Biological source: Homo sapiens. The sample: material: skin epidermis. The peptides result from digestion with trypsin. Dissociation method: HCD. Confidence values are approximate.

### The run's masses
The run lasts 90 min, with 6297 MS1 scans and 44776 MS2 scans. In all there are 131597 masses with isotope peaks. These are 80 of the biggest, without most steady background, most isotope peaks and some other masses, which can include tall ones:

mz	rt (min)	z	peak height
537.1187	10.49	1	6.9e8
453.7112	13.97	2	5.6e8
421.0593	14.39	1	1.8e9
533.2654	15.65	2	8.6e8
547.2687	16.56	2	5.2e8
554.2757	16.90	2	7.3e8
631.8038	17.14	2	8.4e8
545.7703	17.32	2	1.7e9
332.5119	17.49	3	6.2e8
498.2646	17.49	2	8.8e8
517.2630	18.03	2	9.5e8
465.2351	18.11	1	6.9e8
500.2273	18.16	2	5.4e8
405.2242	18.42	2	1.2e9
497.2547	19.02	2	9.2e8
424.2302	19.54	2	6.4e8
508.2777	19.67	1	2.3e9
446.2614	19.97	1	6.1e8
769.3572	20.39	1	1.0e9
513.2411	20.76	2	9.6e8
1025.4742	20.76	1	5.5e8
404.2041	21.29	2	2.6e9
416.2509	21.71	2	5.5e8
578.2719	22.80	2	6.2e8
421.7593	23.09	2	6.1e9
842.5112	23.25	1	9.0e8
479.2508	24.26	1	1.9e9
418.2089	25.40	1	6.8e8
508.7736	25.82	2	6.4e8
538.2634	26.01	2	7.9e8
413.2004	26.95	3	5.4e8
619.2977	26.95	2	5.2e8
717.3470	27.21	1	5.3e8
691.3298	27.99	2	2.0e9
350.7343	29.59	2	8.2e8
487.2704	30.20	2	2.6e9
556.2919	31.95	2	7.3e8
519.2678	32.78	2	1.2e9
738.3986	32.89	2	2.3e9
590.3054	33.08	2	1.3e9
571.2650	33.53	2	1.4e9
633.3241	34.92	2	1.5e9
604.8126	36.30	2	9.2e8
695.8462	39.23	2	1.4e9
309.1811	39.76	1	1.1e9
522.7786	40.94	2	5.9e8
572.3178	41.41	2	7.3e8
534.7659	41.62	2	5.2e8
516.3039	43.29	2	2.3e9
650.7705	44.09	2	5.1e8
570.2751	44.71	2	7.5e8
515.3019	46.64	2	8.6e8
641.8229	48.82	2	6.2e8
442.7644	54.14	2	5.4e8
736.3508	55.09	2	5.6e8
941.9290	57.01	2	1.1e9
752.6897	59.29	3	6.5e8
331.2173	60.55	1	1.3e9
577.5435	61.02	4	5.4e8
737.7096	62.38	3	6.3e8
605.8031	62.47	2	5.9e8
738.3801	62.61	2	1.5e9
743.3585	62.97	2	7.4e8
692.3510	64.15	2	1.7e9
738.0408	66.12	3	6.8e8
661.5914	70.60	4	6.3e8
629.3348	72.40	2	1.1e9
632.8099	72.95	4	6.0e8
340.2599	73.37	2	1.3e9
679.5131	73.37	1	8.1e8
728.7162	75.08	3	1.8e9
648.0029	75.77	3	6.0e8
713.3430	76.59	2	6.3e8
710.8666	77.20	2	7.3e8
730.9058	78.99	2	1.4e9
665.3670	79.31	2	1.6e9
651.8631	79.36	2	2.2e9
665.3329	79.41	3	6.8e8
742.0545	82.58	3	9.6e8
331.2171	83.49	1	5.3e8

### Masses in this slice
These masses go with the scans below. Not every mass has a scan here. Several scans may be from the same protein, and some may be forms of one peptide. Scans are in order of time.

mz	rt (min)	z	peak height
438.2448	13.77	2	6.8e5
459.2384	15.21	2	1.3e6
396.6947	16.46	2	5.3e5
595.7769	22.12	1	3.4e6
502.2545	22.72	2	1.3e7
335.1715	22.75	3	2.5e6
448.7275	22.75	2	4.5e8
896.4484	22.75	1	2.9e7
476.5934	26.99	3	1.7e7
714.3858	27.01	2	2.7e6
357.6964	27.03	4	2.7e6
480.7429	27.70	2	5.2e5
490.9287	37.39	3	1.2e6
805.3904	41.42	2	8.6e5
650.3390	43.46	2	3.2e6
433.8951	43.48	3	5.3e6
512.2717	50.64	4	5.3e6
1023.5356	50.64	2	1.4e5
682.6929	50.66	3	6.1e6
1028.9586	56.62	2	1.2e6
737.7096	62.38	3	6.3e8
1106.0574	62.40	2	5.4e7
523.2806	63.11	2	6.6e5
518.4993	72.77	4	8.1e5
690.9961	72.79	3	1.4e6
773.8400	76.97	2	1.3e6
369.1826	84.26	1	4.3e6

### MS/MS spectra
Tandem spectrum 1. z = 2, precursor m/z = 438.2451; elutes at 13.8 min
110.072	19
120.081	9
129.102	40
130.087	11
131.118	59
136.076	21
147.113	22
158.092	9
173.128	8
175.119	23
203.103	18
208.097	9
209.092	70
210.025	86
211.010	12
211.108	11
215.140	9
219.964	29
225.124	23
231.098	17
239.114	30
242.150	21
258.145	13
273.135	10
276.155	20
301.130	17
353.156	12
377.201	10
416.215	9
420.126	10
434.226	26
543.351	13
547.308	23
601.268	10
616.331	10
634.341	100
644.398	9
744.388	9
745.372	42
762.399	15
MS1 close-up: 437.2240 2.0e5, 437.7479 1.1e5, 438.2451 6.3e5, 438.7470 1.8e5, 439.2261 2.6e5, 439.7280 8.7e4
Annotated peaks: y1+ = 147.113, y2+ = 276.155, y3+ = 377.201, y4+ = 434.226, y5+ = 547.308, y6+ = 634.341, y7+ = 762.399, b2+ = 242.150, y1-H2O+ = 129.102, y1-NH3+ = 130.087, y2-H2O+ = 258.145, y4-H2O+ = 416.215, y6-H2O+ = 616.331, y7-H2O+ = 744.388, y7-NH3+ = 745.372, b2-NH3+ = 225.124
Best hit: LQSLGTEK (prob. 0.99)

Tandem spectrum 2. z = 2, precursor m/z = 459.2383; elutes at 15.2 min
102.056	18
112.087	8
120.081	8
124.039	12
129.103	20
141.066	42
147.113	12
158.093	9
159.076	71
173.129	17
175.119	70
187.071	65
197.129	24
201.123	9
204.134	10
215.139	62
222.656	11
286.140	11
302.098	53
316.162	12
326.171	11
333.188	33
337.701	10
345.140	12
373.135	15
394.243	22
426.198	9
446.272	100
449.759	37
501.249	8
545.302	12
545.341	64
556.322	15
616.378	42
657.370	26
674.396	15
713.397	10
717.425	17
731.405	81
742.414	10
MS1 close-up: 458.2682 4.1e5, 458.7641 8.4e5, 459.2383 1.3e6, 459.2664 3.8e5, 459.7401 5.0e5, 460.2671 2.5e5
Annotated peaks: y1+ = 175.119, y3+ = 333.188, y4+ = 446.272, y5+ = 545.341, y6+ = 616.378, y7+ = 731.405, b2+ = 187.071, b3+ = 302.098, b4+ = 373.135, y1-NH3+ = 158.093, y3-NH3+ = 316.162, y7-H2O+ = 713.397, a2+ = 159.076, a4+ = 345.140, IS-CO internal = 173.129, IS internal = 201.123, DAV internal = 286.140, imm. E = 102.056, imm. R-NH3 = 112.087
Best hit: GEDAVISAR (prob. 0.99)

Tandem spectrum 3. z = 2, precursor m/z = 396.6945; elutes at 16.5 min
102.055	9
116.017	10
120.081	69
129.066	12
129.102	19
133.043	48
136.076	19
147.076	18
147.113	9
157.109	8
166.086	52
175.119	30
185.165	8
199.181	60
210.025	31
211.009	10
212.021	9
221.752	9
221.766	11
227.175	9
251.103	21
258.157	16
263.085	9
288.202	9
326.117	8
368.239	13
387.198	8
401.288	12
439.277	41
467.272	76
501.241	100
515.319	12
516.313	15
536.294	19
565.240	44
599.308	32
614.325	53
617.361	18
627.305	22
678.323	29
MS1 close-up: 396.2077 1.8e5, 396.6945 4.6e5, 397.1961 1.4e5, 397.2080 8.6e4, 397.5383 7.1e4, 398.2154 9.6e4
Annotated peaks: y1+ = 166.086, y2+ = 326.117, y5+ = 565.240, b5+ = 467.272, b6+ = 627.305, a5+ = 439.277, a6+ = 599.308, imm. F = 120.081, imm. C(cam) = 133.043
Best hit: RAPAAC[+57.0215]F (prob. 0.85); alternatively another sequence or form (prob. 0.15)

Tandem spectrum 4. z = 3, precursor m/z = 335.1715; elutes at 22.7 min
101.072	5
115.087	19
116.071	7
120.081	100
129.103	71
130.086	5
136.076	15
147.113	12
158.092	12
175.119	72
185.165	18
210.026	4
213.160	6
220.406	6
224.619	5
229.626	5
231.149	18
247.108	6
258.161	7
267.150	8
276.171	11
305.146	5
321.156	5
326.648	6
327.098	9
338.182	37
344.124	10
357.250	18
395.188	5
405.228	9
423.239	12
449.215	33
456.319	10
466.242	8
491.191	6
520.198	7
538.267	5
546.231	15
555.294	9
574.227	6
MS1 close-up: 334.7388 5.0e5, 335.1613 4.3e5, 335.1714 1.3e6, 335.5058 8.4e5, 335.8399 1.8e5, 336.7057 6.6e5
Annotated peaks: y1+ = 175.119, y2+ = 338.182, y3+ = 466.242, b2+ = 276.171, b3+ = 423.239, b4+ = 538.267, y1-NH3+ = 158.092, y2-NH3+ = 321.156, y3-NH3+ = 449.215, b2-H2O+ = 258.161, b3-H2O+ = 405.228, imm. Q = 101.072, imm. F = 120.081, imm. Y = 136.076
Best hit: KFFDQYR (prob. 0.99)

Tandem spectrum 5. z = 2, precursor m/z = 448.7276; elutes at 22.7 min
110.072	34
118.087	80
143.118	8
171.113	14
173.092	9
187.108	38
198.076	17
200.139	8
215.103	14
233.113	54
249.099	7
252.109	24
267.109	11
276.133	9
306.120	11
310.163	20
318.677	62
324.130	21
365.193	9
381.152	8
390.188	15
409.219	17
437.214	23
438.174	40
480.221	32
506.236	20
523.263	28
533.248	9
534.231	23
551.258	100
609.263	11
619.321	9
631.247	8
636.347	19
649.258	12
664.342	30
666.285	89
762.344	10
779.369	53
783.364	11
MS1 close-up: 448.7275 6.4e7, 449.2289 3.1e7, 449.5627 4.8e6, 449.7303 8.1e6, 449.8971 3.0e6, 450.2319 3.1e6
Annotated peaks: y1+ = 118.087, y2+ = 233.113, y7+ = 783.364, b2+ = 171.113, b4+ = 437.214, b5+ = 551.258, b5++ = 276.133, b6+ = 664.342, b7+ = 779.369, b7++ = 390.188, y2-H2O+ = 215.103, b5-H2O+ = 533.248, b5-NH3+ = 534.231, b7-NH3+ = 762.344, a2+ = 143.118, a4+ = 409.219, a5+ = 523.263, a6+ = 636.347, EH-H2O internal = 249.099, HN internal = 252.109, EH internal = 267.109, GEH-H2O internal = 306.120, GEH internal = 324.130, HNI internal = 365.193, EHN internal = 381.152, GEHN internal = 438.174, HNID internal = 480.221, imm. H = 110.072
Best hit: LGEHNIDV (prob. 0.99)

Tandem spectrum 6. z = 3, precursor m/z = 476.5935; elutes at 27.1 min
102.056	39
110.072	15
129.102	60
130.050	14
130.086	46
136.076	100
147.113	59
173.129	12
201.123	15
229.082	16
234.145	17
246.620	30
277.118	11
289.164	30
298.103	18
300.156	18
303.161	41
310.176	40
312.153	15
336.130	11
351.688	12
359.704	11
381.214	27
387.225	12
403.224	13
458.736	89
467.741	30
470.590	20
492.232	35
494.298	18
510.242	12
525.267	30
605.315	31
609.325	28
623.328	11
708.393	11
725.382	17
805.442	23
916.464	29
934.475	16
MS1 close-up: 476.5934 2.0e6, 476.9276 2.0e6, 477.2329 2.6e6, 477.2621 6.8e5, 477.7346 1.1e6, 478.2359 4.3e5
Annotated peaks: y1+ = 147.113, y2+ = 310.176, y3+ = 381.214, y4+ = 494.298, y5+ = 609.325, y6+ = 708.393, y7+ = 805.442, y7++ = 403.224, b4+ = 510.242, b5+ = 623.328, b8+ = 934.475, b8++ = 467.741, y1-H2O+ = 129.102, y1-NH3+ = 130.086, b3-H2O+ = 336.130, b4-H2O+ = 492.232, b4-H2O++ = 246.620, b5-H2O+ = 605.315, b5-H2O++ = 303.161, b6-H2O++ = 351.688, b8-H2O+ = 916.464, b8-H2O++ = 458.736, a1+ = 102.056, precursor-H2O+++ = 470.590, DIA internal = 300.156, PVD internal = 312.153, imm. H = 110.072, imm. Y = 136.076
Best hit: ESHRLPVDIAYK (prob. 0.99)

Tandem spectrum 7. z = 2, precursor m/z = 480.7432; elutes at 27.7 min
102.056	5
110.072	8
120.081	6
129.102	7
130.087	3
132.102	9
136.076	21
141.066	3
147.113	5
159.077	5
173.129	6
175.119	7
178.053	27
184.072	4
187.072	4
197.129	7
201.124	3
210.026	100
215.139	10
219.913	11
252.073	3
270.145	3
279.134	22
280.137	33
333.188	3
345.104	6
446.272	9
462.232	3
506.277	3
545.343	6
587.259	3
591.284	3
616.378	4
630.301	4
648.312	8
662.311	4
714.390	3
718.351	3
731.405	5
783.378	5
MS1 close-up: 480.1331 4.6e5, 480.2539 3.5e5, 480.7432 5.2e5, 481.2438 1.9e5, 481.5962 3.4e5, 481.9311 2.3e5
Annotated peaks: y1+ = 175.119, y3+ = 333.188, y4+ = 446.272, y5+ = 545.343, y6+ = 616.378, y7+ = 731.405, b3+ = 345.104, imm. E = 102.056
Best hit: [+43.0058]-GEDAVISAR (prob. 0.40); alternatively another sequence or form (prob. 0.60)

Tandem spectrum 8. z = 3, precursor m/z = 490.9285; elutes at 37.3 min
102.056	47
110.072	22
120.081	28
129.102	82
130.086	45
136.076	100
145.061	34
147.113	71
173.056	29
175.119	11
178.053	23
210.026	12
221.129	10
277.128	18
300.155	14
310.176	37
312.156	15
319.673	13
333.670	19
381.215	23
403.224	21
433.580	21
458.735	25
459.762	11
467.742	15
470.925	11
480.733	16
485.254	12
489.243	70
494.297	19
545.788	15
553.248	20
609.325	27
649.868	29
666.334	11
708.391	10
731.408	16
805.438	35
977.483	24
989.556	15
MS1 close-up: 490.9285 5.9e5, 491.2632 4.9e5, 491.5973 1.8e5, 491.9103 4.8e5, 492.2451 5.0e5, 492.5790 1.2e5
Relative to scan 6, the neutral mass is about 43.00 Da heavier. Recurring here: scan 6's y1+, y2+, y3+, y4+, y5+, y6+, y7+ and y7++. Moved by the same mass, divided by the ion's charge: that scan's b4+ to 553.248, b5+ to 666.334, b8+ to 977.483, b8++ to 489.243.
Annotated peaks: y1+ = 147.113, y2+ = 310.176, y3+ = 381.215, y4+ = 494.297, y5+ = 609.325, y6+ = 708.391, y7+ = 805.438, y7++ = 403.224, y8++ = 459.762, y11++ = 649.868, y11+++ = 433.580, b1+ = 173.056, b4+ = 553.248, b4++ = 277.128, b5+ = 666.334, b5++ = 333.670, b8+ = 977.483, b8++ = 489.243, b9++ = 545.788, y1-H2O+ = 129.102, y1-NH3+ = 130.086, b8-NH3++ = 480.733, a1+ = 145.061, precursor-NH3+++ = 485.254, DIA internal = 300.155, PVD internal = 312.156, imm. E = 102.056, imm. H = 110.072, imm. Y = 136.076
Best hit: [+43.0058]-ESHRLPVDIAYK (prob. 0.90)

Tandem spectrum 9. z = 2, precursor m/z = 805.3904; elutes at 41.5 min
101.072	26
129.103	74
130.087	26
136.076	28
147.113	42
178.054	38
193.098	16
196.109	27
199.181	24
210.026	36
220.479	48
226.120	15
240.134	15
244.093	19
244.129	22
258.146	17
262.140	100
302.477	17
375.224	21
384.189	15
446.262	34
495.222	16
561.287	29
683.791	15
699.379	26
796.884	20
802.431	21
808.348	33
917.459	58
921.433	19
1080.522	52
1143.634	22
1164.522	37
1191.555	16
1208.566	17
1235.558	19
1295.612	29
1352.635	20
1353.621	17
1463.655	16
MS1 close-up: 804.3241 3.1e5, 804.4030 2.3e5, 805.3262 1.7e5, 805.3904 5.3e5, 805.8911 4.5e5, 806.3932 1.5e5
Annotated peaks: y1+ = 147.113, y2+ = 262.140, y3+ = 375.224, y4+ = 446.262, y5+ = 561.287, y7+ = 802.431, y8+ = 917.459, y9+ = 1080.522, y11+ = 1295.612, y12+ = 1352.635, b2+ = 258.146, b7+ = 808.348, b8+ = 921.433, b10+ = 1164.522, b11+ = 1235.558, b13+ = 1463.655, y1-NH3+ = 130.087, y2-H2O+ = 244.129, y10-NH3+ = 1191.555, b2-H2O+ = 240.134, b4-H2O+ = 384.189, a1+ = 129.103, precursor-NH3++ = 796.884, QD internal = 244.093, imm. Q = 101.072, imm. Y = 136.076
Best hit: [+27.9949]-KTGSQYDIQDAIDK (prob. 0.55); alternatively KT[+27.9949]GSQYDIQDAIDK (prob. 0.35)

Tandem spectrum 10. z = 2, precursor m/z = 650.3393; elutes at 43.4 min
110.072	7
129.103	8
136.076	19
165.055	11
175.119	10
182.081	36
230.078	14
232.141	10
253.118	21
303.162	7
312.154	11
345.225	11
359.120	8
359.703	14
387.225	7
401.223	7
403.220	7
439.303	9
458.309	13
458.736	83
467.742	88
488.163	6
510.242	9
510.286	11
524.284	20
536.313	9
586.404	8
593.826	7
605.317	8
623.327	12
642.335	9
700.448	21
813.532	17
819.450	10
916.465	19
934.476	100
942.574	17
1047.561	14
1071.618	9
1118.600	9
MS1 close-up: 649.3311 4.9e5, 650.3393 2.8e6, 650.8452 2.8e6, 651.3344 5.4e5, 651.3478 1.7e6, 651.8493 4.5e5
Compared with scan 6, this peptide measures about 128.09 Da lighter. Shared peaks include scan 6's b4+, b5+, b8+ and b8++. Shifted by that mass: that scan's y2+ to 182.081 (y1+ here), y3+ to 253.118 (y2+ here).
Annotated peaks: y1+ = 182.081, y2+ = 253.118, b4+ = 510.242, b5+ = 623.327, b7+ = 819.450, b8+ = 934.476, b8++ = 467.742, b9+ = 1047.561, b9++ = 524.284, b10+ = 1118.600, b5-H2O+ = 605.317, b5-H2O++ = 303.162, b7-H2O++ = 401.223, b8-H2O+ = 916.465, b8-H2O++ = 458.736, PVD internal = 312.154, imm. H = 110.072, imm. Y = 136.076
Best hit: ESHRLPVDIAY (prob. 0.99)

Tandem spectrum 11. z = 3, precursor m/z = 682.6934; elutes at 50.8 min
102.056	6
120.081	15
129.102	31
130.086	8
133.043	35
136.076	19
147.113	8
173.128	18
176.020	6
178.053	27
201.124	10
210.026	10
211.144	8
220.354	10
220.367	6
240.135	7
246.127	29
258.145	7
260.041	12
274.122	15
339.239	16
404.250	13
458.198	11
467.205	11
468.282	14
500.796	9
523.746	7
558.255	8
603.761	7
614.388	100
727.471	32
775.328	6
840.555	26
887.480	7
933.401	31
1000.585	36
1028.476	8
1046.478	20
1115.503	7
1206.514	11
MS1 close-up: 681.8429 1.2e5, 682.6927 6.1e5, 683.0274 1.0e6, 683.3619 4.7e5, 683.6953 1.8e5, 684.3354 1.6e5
Annotated peaks: y1+ = 147.113, y3+ = 404.250, y5+ = 614.388, y6+ = 727.471, y7+ = 840.555, y8+ = 1000.585, y8++ = 500.796, b2+ = 274.122, b6+ = 775.328, b8+ = 933.401, b8++ = 467.205, b9+ = 1046.478, b9++ = 523.746, b10+ = 1206.514, b10++ = 603.761, y1-H2O+ = 129.102, y1-NH3+ = 130.086, y2-H2O+ = 258.145, b8-H2O++ = 458.198, b9-H2O+ = 1028.476, a1+ = 133.043, a2+ = 246.127, LP internal = 211.144, PLK internal = 339.239, PLKE internal = 468.282, imm. E = 102.056
Best hit: C[+57.0215]IKDEETGLC[+57.0215]LLPLKEK (prob. 0.99)

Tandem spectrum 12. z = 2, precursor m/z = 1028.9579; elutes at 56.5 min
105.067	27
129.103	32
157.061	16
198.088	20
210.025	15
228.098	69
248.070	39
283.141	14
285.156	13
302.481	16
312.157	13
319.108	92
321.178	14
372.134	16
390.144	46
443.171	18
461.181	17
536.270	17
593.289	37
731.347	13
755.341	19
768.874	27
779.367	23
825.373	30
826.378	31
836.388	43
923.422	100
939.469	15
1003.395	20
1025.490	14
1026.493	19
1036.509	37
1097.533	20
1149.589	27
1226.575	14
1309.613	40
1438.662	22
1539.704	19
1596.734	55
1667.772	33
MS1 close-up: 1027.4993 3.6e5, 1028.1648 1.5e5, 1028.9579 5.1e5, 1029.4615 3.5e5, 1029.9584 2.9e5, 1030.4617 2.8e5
Annotated peaks: y3+ = 321.178, y5+ = 536.270, y6+ = 593.289, y7+ = 779.367, y8+ = 836.388, y9+ = 923.422, y10+ = 1036.509, y11+ = 1149.589, y12+ = 1309.613, y13+ = 1438.662, y14+ = 1539.704, y15+ = 1596.734, y16+ = 1667.772, b2+ = 248.070, b3+ = 319.108, b4+ = 390.144, b5+ = 461.181, b4-H2O+ = 372.134, b5-H2O+ = 443.171, b10-H2O+ = 1003.395
Best hit: SC[+57.0215]AAAGTEC[+57.0215]LISGWGNTKSS (prob. 0.99)

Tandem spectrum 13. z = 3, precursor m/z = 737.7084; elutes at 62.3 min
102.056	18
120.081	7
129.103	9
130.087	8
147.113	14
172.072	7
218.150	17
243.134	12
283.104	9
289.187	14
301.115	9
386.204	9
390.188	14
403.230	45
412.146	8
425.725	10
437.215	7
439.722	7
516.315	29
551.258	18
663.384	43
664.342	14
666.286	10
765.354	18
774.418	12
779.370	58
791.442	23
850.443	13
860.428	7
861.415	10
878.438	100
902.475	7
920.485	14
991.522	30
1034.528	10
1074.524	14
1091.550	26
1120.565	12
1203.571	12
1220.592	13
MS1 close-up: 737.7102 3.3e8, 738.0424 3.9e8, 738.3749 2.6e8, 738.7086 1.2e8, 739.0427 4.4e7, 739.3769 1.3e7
Relative to scan 5, the neutral mass is about 1314.66 Da heavier. The peaks in common include scan 5's b4+, b5+, b6+, b7+ and b7++.
Annotated peaks: y1+ = 147.113, y2+ = 218.150, y3+ = 289.187, y4+ = 403.230, y5+ = 516.315, y6+ = 663.384, y7+ = 791.442, y8+ = 920.485, y9+ = 1034.528, y10+ = 1091.550, y11+ = 1220.592, b4+ = 437.215, b5+ = 551.258, b6+ = 664.342, b7+ = 779.370, b7++ = 390.188, b8+ = 878.438, b8++ = 439.722, b9+ = 991.522, b10+ = 1120.565, y1-H2O+ = 129.103, y1-NH3+ = 130.087, y4-NH3+ = 386.204, y7-NH3+ = 774.418, y8-H2O+ = 902.475, y10-NH3+ = 1074.524, y11-NH3+ = 1203.571, b8-H2O+ = 860.428, b8-NH3+ = 861.415, a8+ = 850.443, GN internal = 172.072, LE internal = 243.134, EGN-H2O internal = 283.104, EGN internal = 301.115, imm. E = 102.056, imm. F = 120.081
Best hit: LGEHNIDVLEGNEQFINAAK (prob. 0.99)

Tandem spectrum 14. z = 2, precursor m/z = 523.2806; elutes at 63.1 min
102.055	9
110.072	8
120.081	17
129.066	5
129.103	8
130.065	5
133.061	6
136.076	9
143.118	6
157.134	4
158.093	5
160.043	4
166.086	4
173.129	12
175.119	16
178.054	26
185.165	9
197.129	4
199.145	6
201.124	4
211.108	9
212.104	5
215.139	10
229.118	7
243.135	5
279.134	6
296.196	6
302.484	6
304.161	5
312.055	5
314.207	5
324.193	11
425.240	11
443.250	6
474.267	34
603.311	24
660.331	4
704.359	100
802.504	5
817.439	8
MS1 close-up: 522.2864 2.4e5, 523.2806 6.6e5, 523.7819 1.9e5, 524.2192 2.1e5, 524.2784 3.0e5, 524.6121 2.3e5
Annotated peaks: y1+ = 175.119, y2+ = 304.161, y4+ = 474.267, y5+ = 603.311, y6+ = 704.359, y7+ = 817.439, b2+ = 229.118, b4+ = 443.250, y1-NH3+ = 158.093, b2-H2O+ = 211.108, b3-H2O+ = 324.193, b4-H2O+ = 425.240, a2+ = 201.124, a3+ = 314.207, IT-H2O internal = 197.129, IT internal = 215.139, IE internal = 243.135, imm. E = 102.055
Best hit: [+27.9949]-ISITEGIER (prob. 0.90)

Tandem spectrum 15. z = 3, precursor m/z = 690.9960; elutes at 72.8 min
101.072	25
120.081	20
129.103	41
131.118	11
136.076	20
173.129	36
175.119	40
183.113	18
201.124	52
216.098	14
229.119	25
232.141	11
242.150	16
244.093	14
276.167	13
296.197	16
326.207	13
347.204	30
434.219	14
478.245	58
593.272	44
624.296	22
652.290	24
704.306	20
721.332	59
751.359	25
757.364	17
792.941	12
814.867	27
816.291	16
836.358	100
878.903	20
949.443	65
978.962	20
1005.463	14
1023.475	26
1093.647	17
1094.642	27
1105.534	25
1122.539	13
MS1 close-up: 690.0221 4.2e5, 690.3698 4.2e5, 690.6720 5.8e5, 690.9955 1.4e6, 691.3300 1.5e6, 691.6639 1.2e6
Annotated peaks: y1+ = 175.119, y2+ = 276.167, y3+ = 347.204, y4+ = 478.245, y5+ = 593.272, y6+ = 721.332, y7+ = 836.358, y8+ = 949.443, y10+ = 1105.534, b2+ = 201.124, b6+ = 652.290, b7+ = 751.359, b10+ = 1023.475, b11+ = 1122.539, y6-NH3+ = 704.306, b2-H2O+ = 183.113, b3-H2O+ = 296.197, b10-H2O+ = 1005.463, a2+ = 173.129, a6+ = 624.296, SQ internal = 216.098, ID internal = 229.119, LQ internal = 242.150, DQ internal = 244.093, imm. Q = 101.072
Best hit: LSLQDAVSQGVIDQDMATR with an aluminium ion in place of three protons (+23.958 Da); the site is not settled (prob. 0.90)

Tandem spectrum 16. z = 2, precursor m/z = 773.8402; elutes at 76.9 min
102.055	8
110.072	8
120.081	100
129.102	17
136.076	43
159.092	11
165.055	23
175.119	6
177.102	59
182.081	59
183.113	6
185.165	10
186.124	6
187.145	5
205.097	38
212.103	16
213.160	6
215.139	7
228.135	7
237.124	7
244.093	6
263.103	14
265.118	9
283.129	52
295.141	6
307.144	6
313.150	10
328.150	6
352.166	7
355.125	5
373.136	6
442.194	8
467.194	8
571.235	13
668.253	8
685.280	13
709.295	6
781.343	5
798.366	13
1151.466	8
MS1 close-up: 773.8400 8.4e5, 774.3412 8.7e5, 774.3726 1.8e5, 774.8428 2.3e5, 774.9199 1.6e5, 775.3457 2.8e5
Annotated peaks: y1+ = 182.081, y2+ = 283.129, b2+ = 205.097, b3+ = 352.166, b4+ = 467.194, b10+ = 1151.466, y2-H2O+ = 265.118, a2+ = 177.102, LT-CO internal = 187.145, PN internal = 212.103, LT internal = 215.139, NL internal = 228.135, EN internal = 244.093, FD internal = 263.103, PNT-H2O internal = 295.141, PNT internal = 313.150, EEN-H2O internal = 355.125, EEN internal = 373.136, PNTE internal = 442.194, PNTEE internal = 571.235, PNTEEN internal = 685.280, imm. E = 102.055, imm. F = 120.081, imm. Y = 136.076
Best hit: GFFDPNTEENLTY (prob. 0.99)

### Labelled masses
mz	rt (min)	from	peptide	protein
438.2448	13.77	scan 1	LQSLGTEK	EVPL
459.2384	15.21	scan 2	GEDAVISAR	EVPL
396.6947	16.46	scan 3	RAPAAC[+57.0215]F	EVPL
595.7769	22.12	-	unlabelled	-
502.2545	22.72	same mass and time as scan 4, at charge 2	KFFDQYR	DSP
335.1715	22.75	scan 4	KFFDQYR	DSP
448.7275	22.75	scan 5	LGEHNIDV	Trypsin (P00761) of Sus scrofa, a contaminant
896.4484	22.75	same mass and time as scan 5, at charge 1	LGEHNIDV	Trypsin (P00761) of Sus scrofa, a contaminant
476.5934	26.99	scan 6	ESHRLPVDIAYK	DSP
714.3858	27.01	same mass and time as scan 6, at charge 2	ESHRLPVDIAYK	DSP
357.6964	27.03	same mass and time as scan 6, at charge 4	ESHRLPVDIAYK	DSP
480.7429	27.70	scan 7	[+43.0058]-GEDAVISAR (only a guess)	EVPL, if the peptide is right
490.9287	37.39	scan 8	[+43.0058]-ESHRLPVDIAYK	DSP
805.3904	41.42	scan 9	[+27.9949]-KTGSQYDIQDAIDK (site uncertain)	DSP
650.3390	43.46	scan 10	ESHRLPVDIAY	DSP
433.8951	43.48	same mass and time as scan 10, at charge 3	ESHRLPVDIAY	DSP
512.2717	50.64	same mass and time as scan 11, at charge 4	C[+57.0215]IKDEETGLC[+57.0215]LLPLKEK	DSP
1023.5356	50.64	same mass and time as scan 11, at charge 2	C[+57.0215]IKDEETGLC[+57.0215]LLPLKEK	DSP
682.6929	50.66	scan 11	C[+57.0215]IKDEETGLC[+57.0215]LLPLKEK	DSP
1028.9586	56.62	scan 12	SC[+57.0215]AAAGTEC[+57.0215]LISGWGNTKSS	Trypsin (P00761) of Sus scrofa, a contaminant
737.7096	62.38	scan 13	LGEHNIDVLEGNEQFINAAK	Trypsin (P00761) of Sus scrofa, a contaminant
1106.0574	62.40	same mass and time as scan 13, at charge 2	LGEHNIDVLEGNEQFINAAK	Trypsin (P00761) of Sus scrofa, a contaminant
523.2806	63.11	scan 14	[+27.9949]-ISITEGIER	DSP
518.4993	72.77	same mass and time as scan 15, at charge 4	LSLQDAVSQGVIDQDMATR with an aluminium ion in place of three protons (+23.958 Da) (unlocalised)	DSP
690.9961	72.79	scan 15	LSLQDAVSQGVIDQDMATR plus an aluminium ion in place of three protons (+23.958 Da), site not determined	DSP
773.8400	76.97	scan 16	GFFDPNTEENLTY	DSP (or a close relative)
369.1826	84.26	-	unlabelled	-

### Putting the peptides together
- Scans 1, 2 and 3: 3 peptides of Envoplakin (EVPL, Q92817). These scans cover residues 459-465, 576-583 and 1044-1052 of its 2033 residues. Scan 7 may belong here too.
- Scans 4, 6, 8, 9, 10, 11, 14, 15 and 16: 8 peptides of Desmoplakin (DSP, P15924). These scans cover residues 2382-2393, 2414-2426, 2433-2449, 2523-2536, 2542-2548, 2631-2639 and 2669-2687 of its 2871 residues. 1 of the peptides could also come from a close relative.
- Scans 5, 12 and 13: 3 peptides of Trypsin (P00761, Sus scrofa), a common contaminant. These scans cover residues 58-77 and 116-135 of its 231 residues.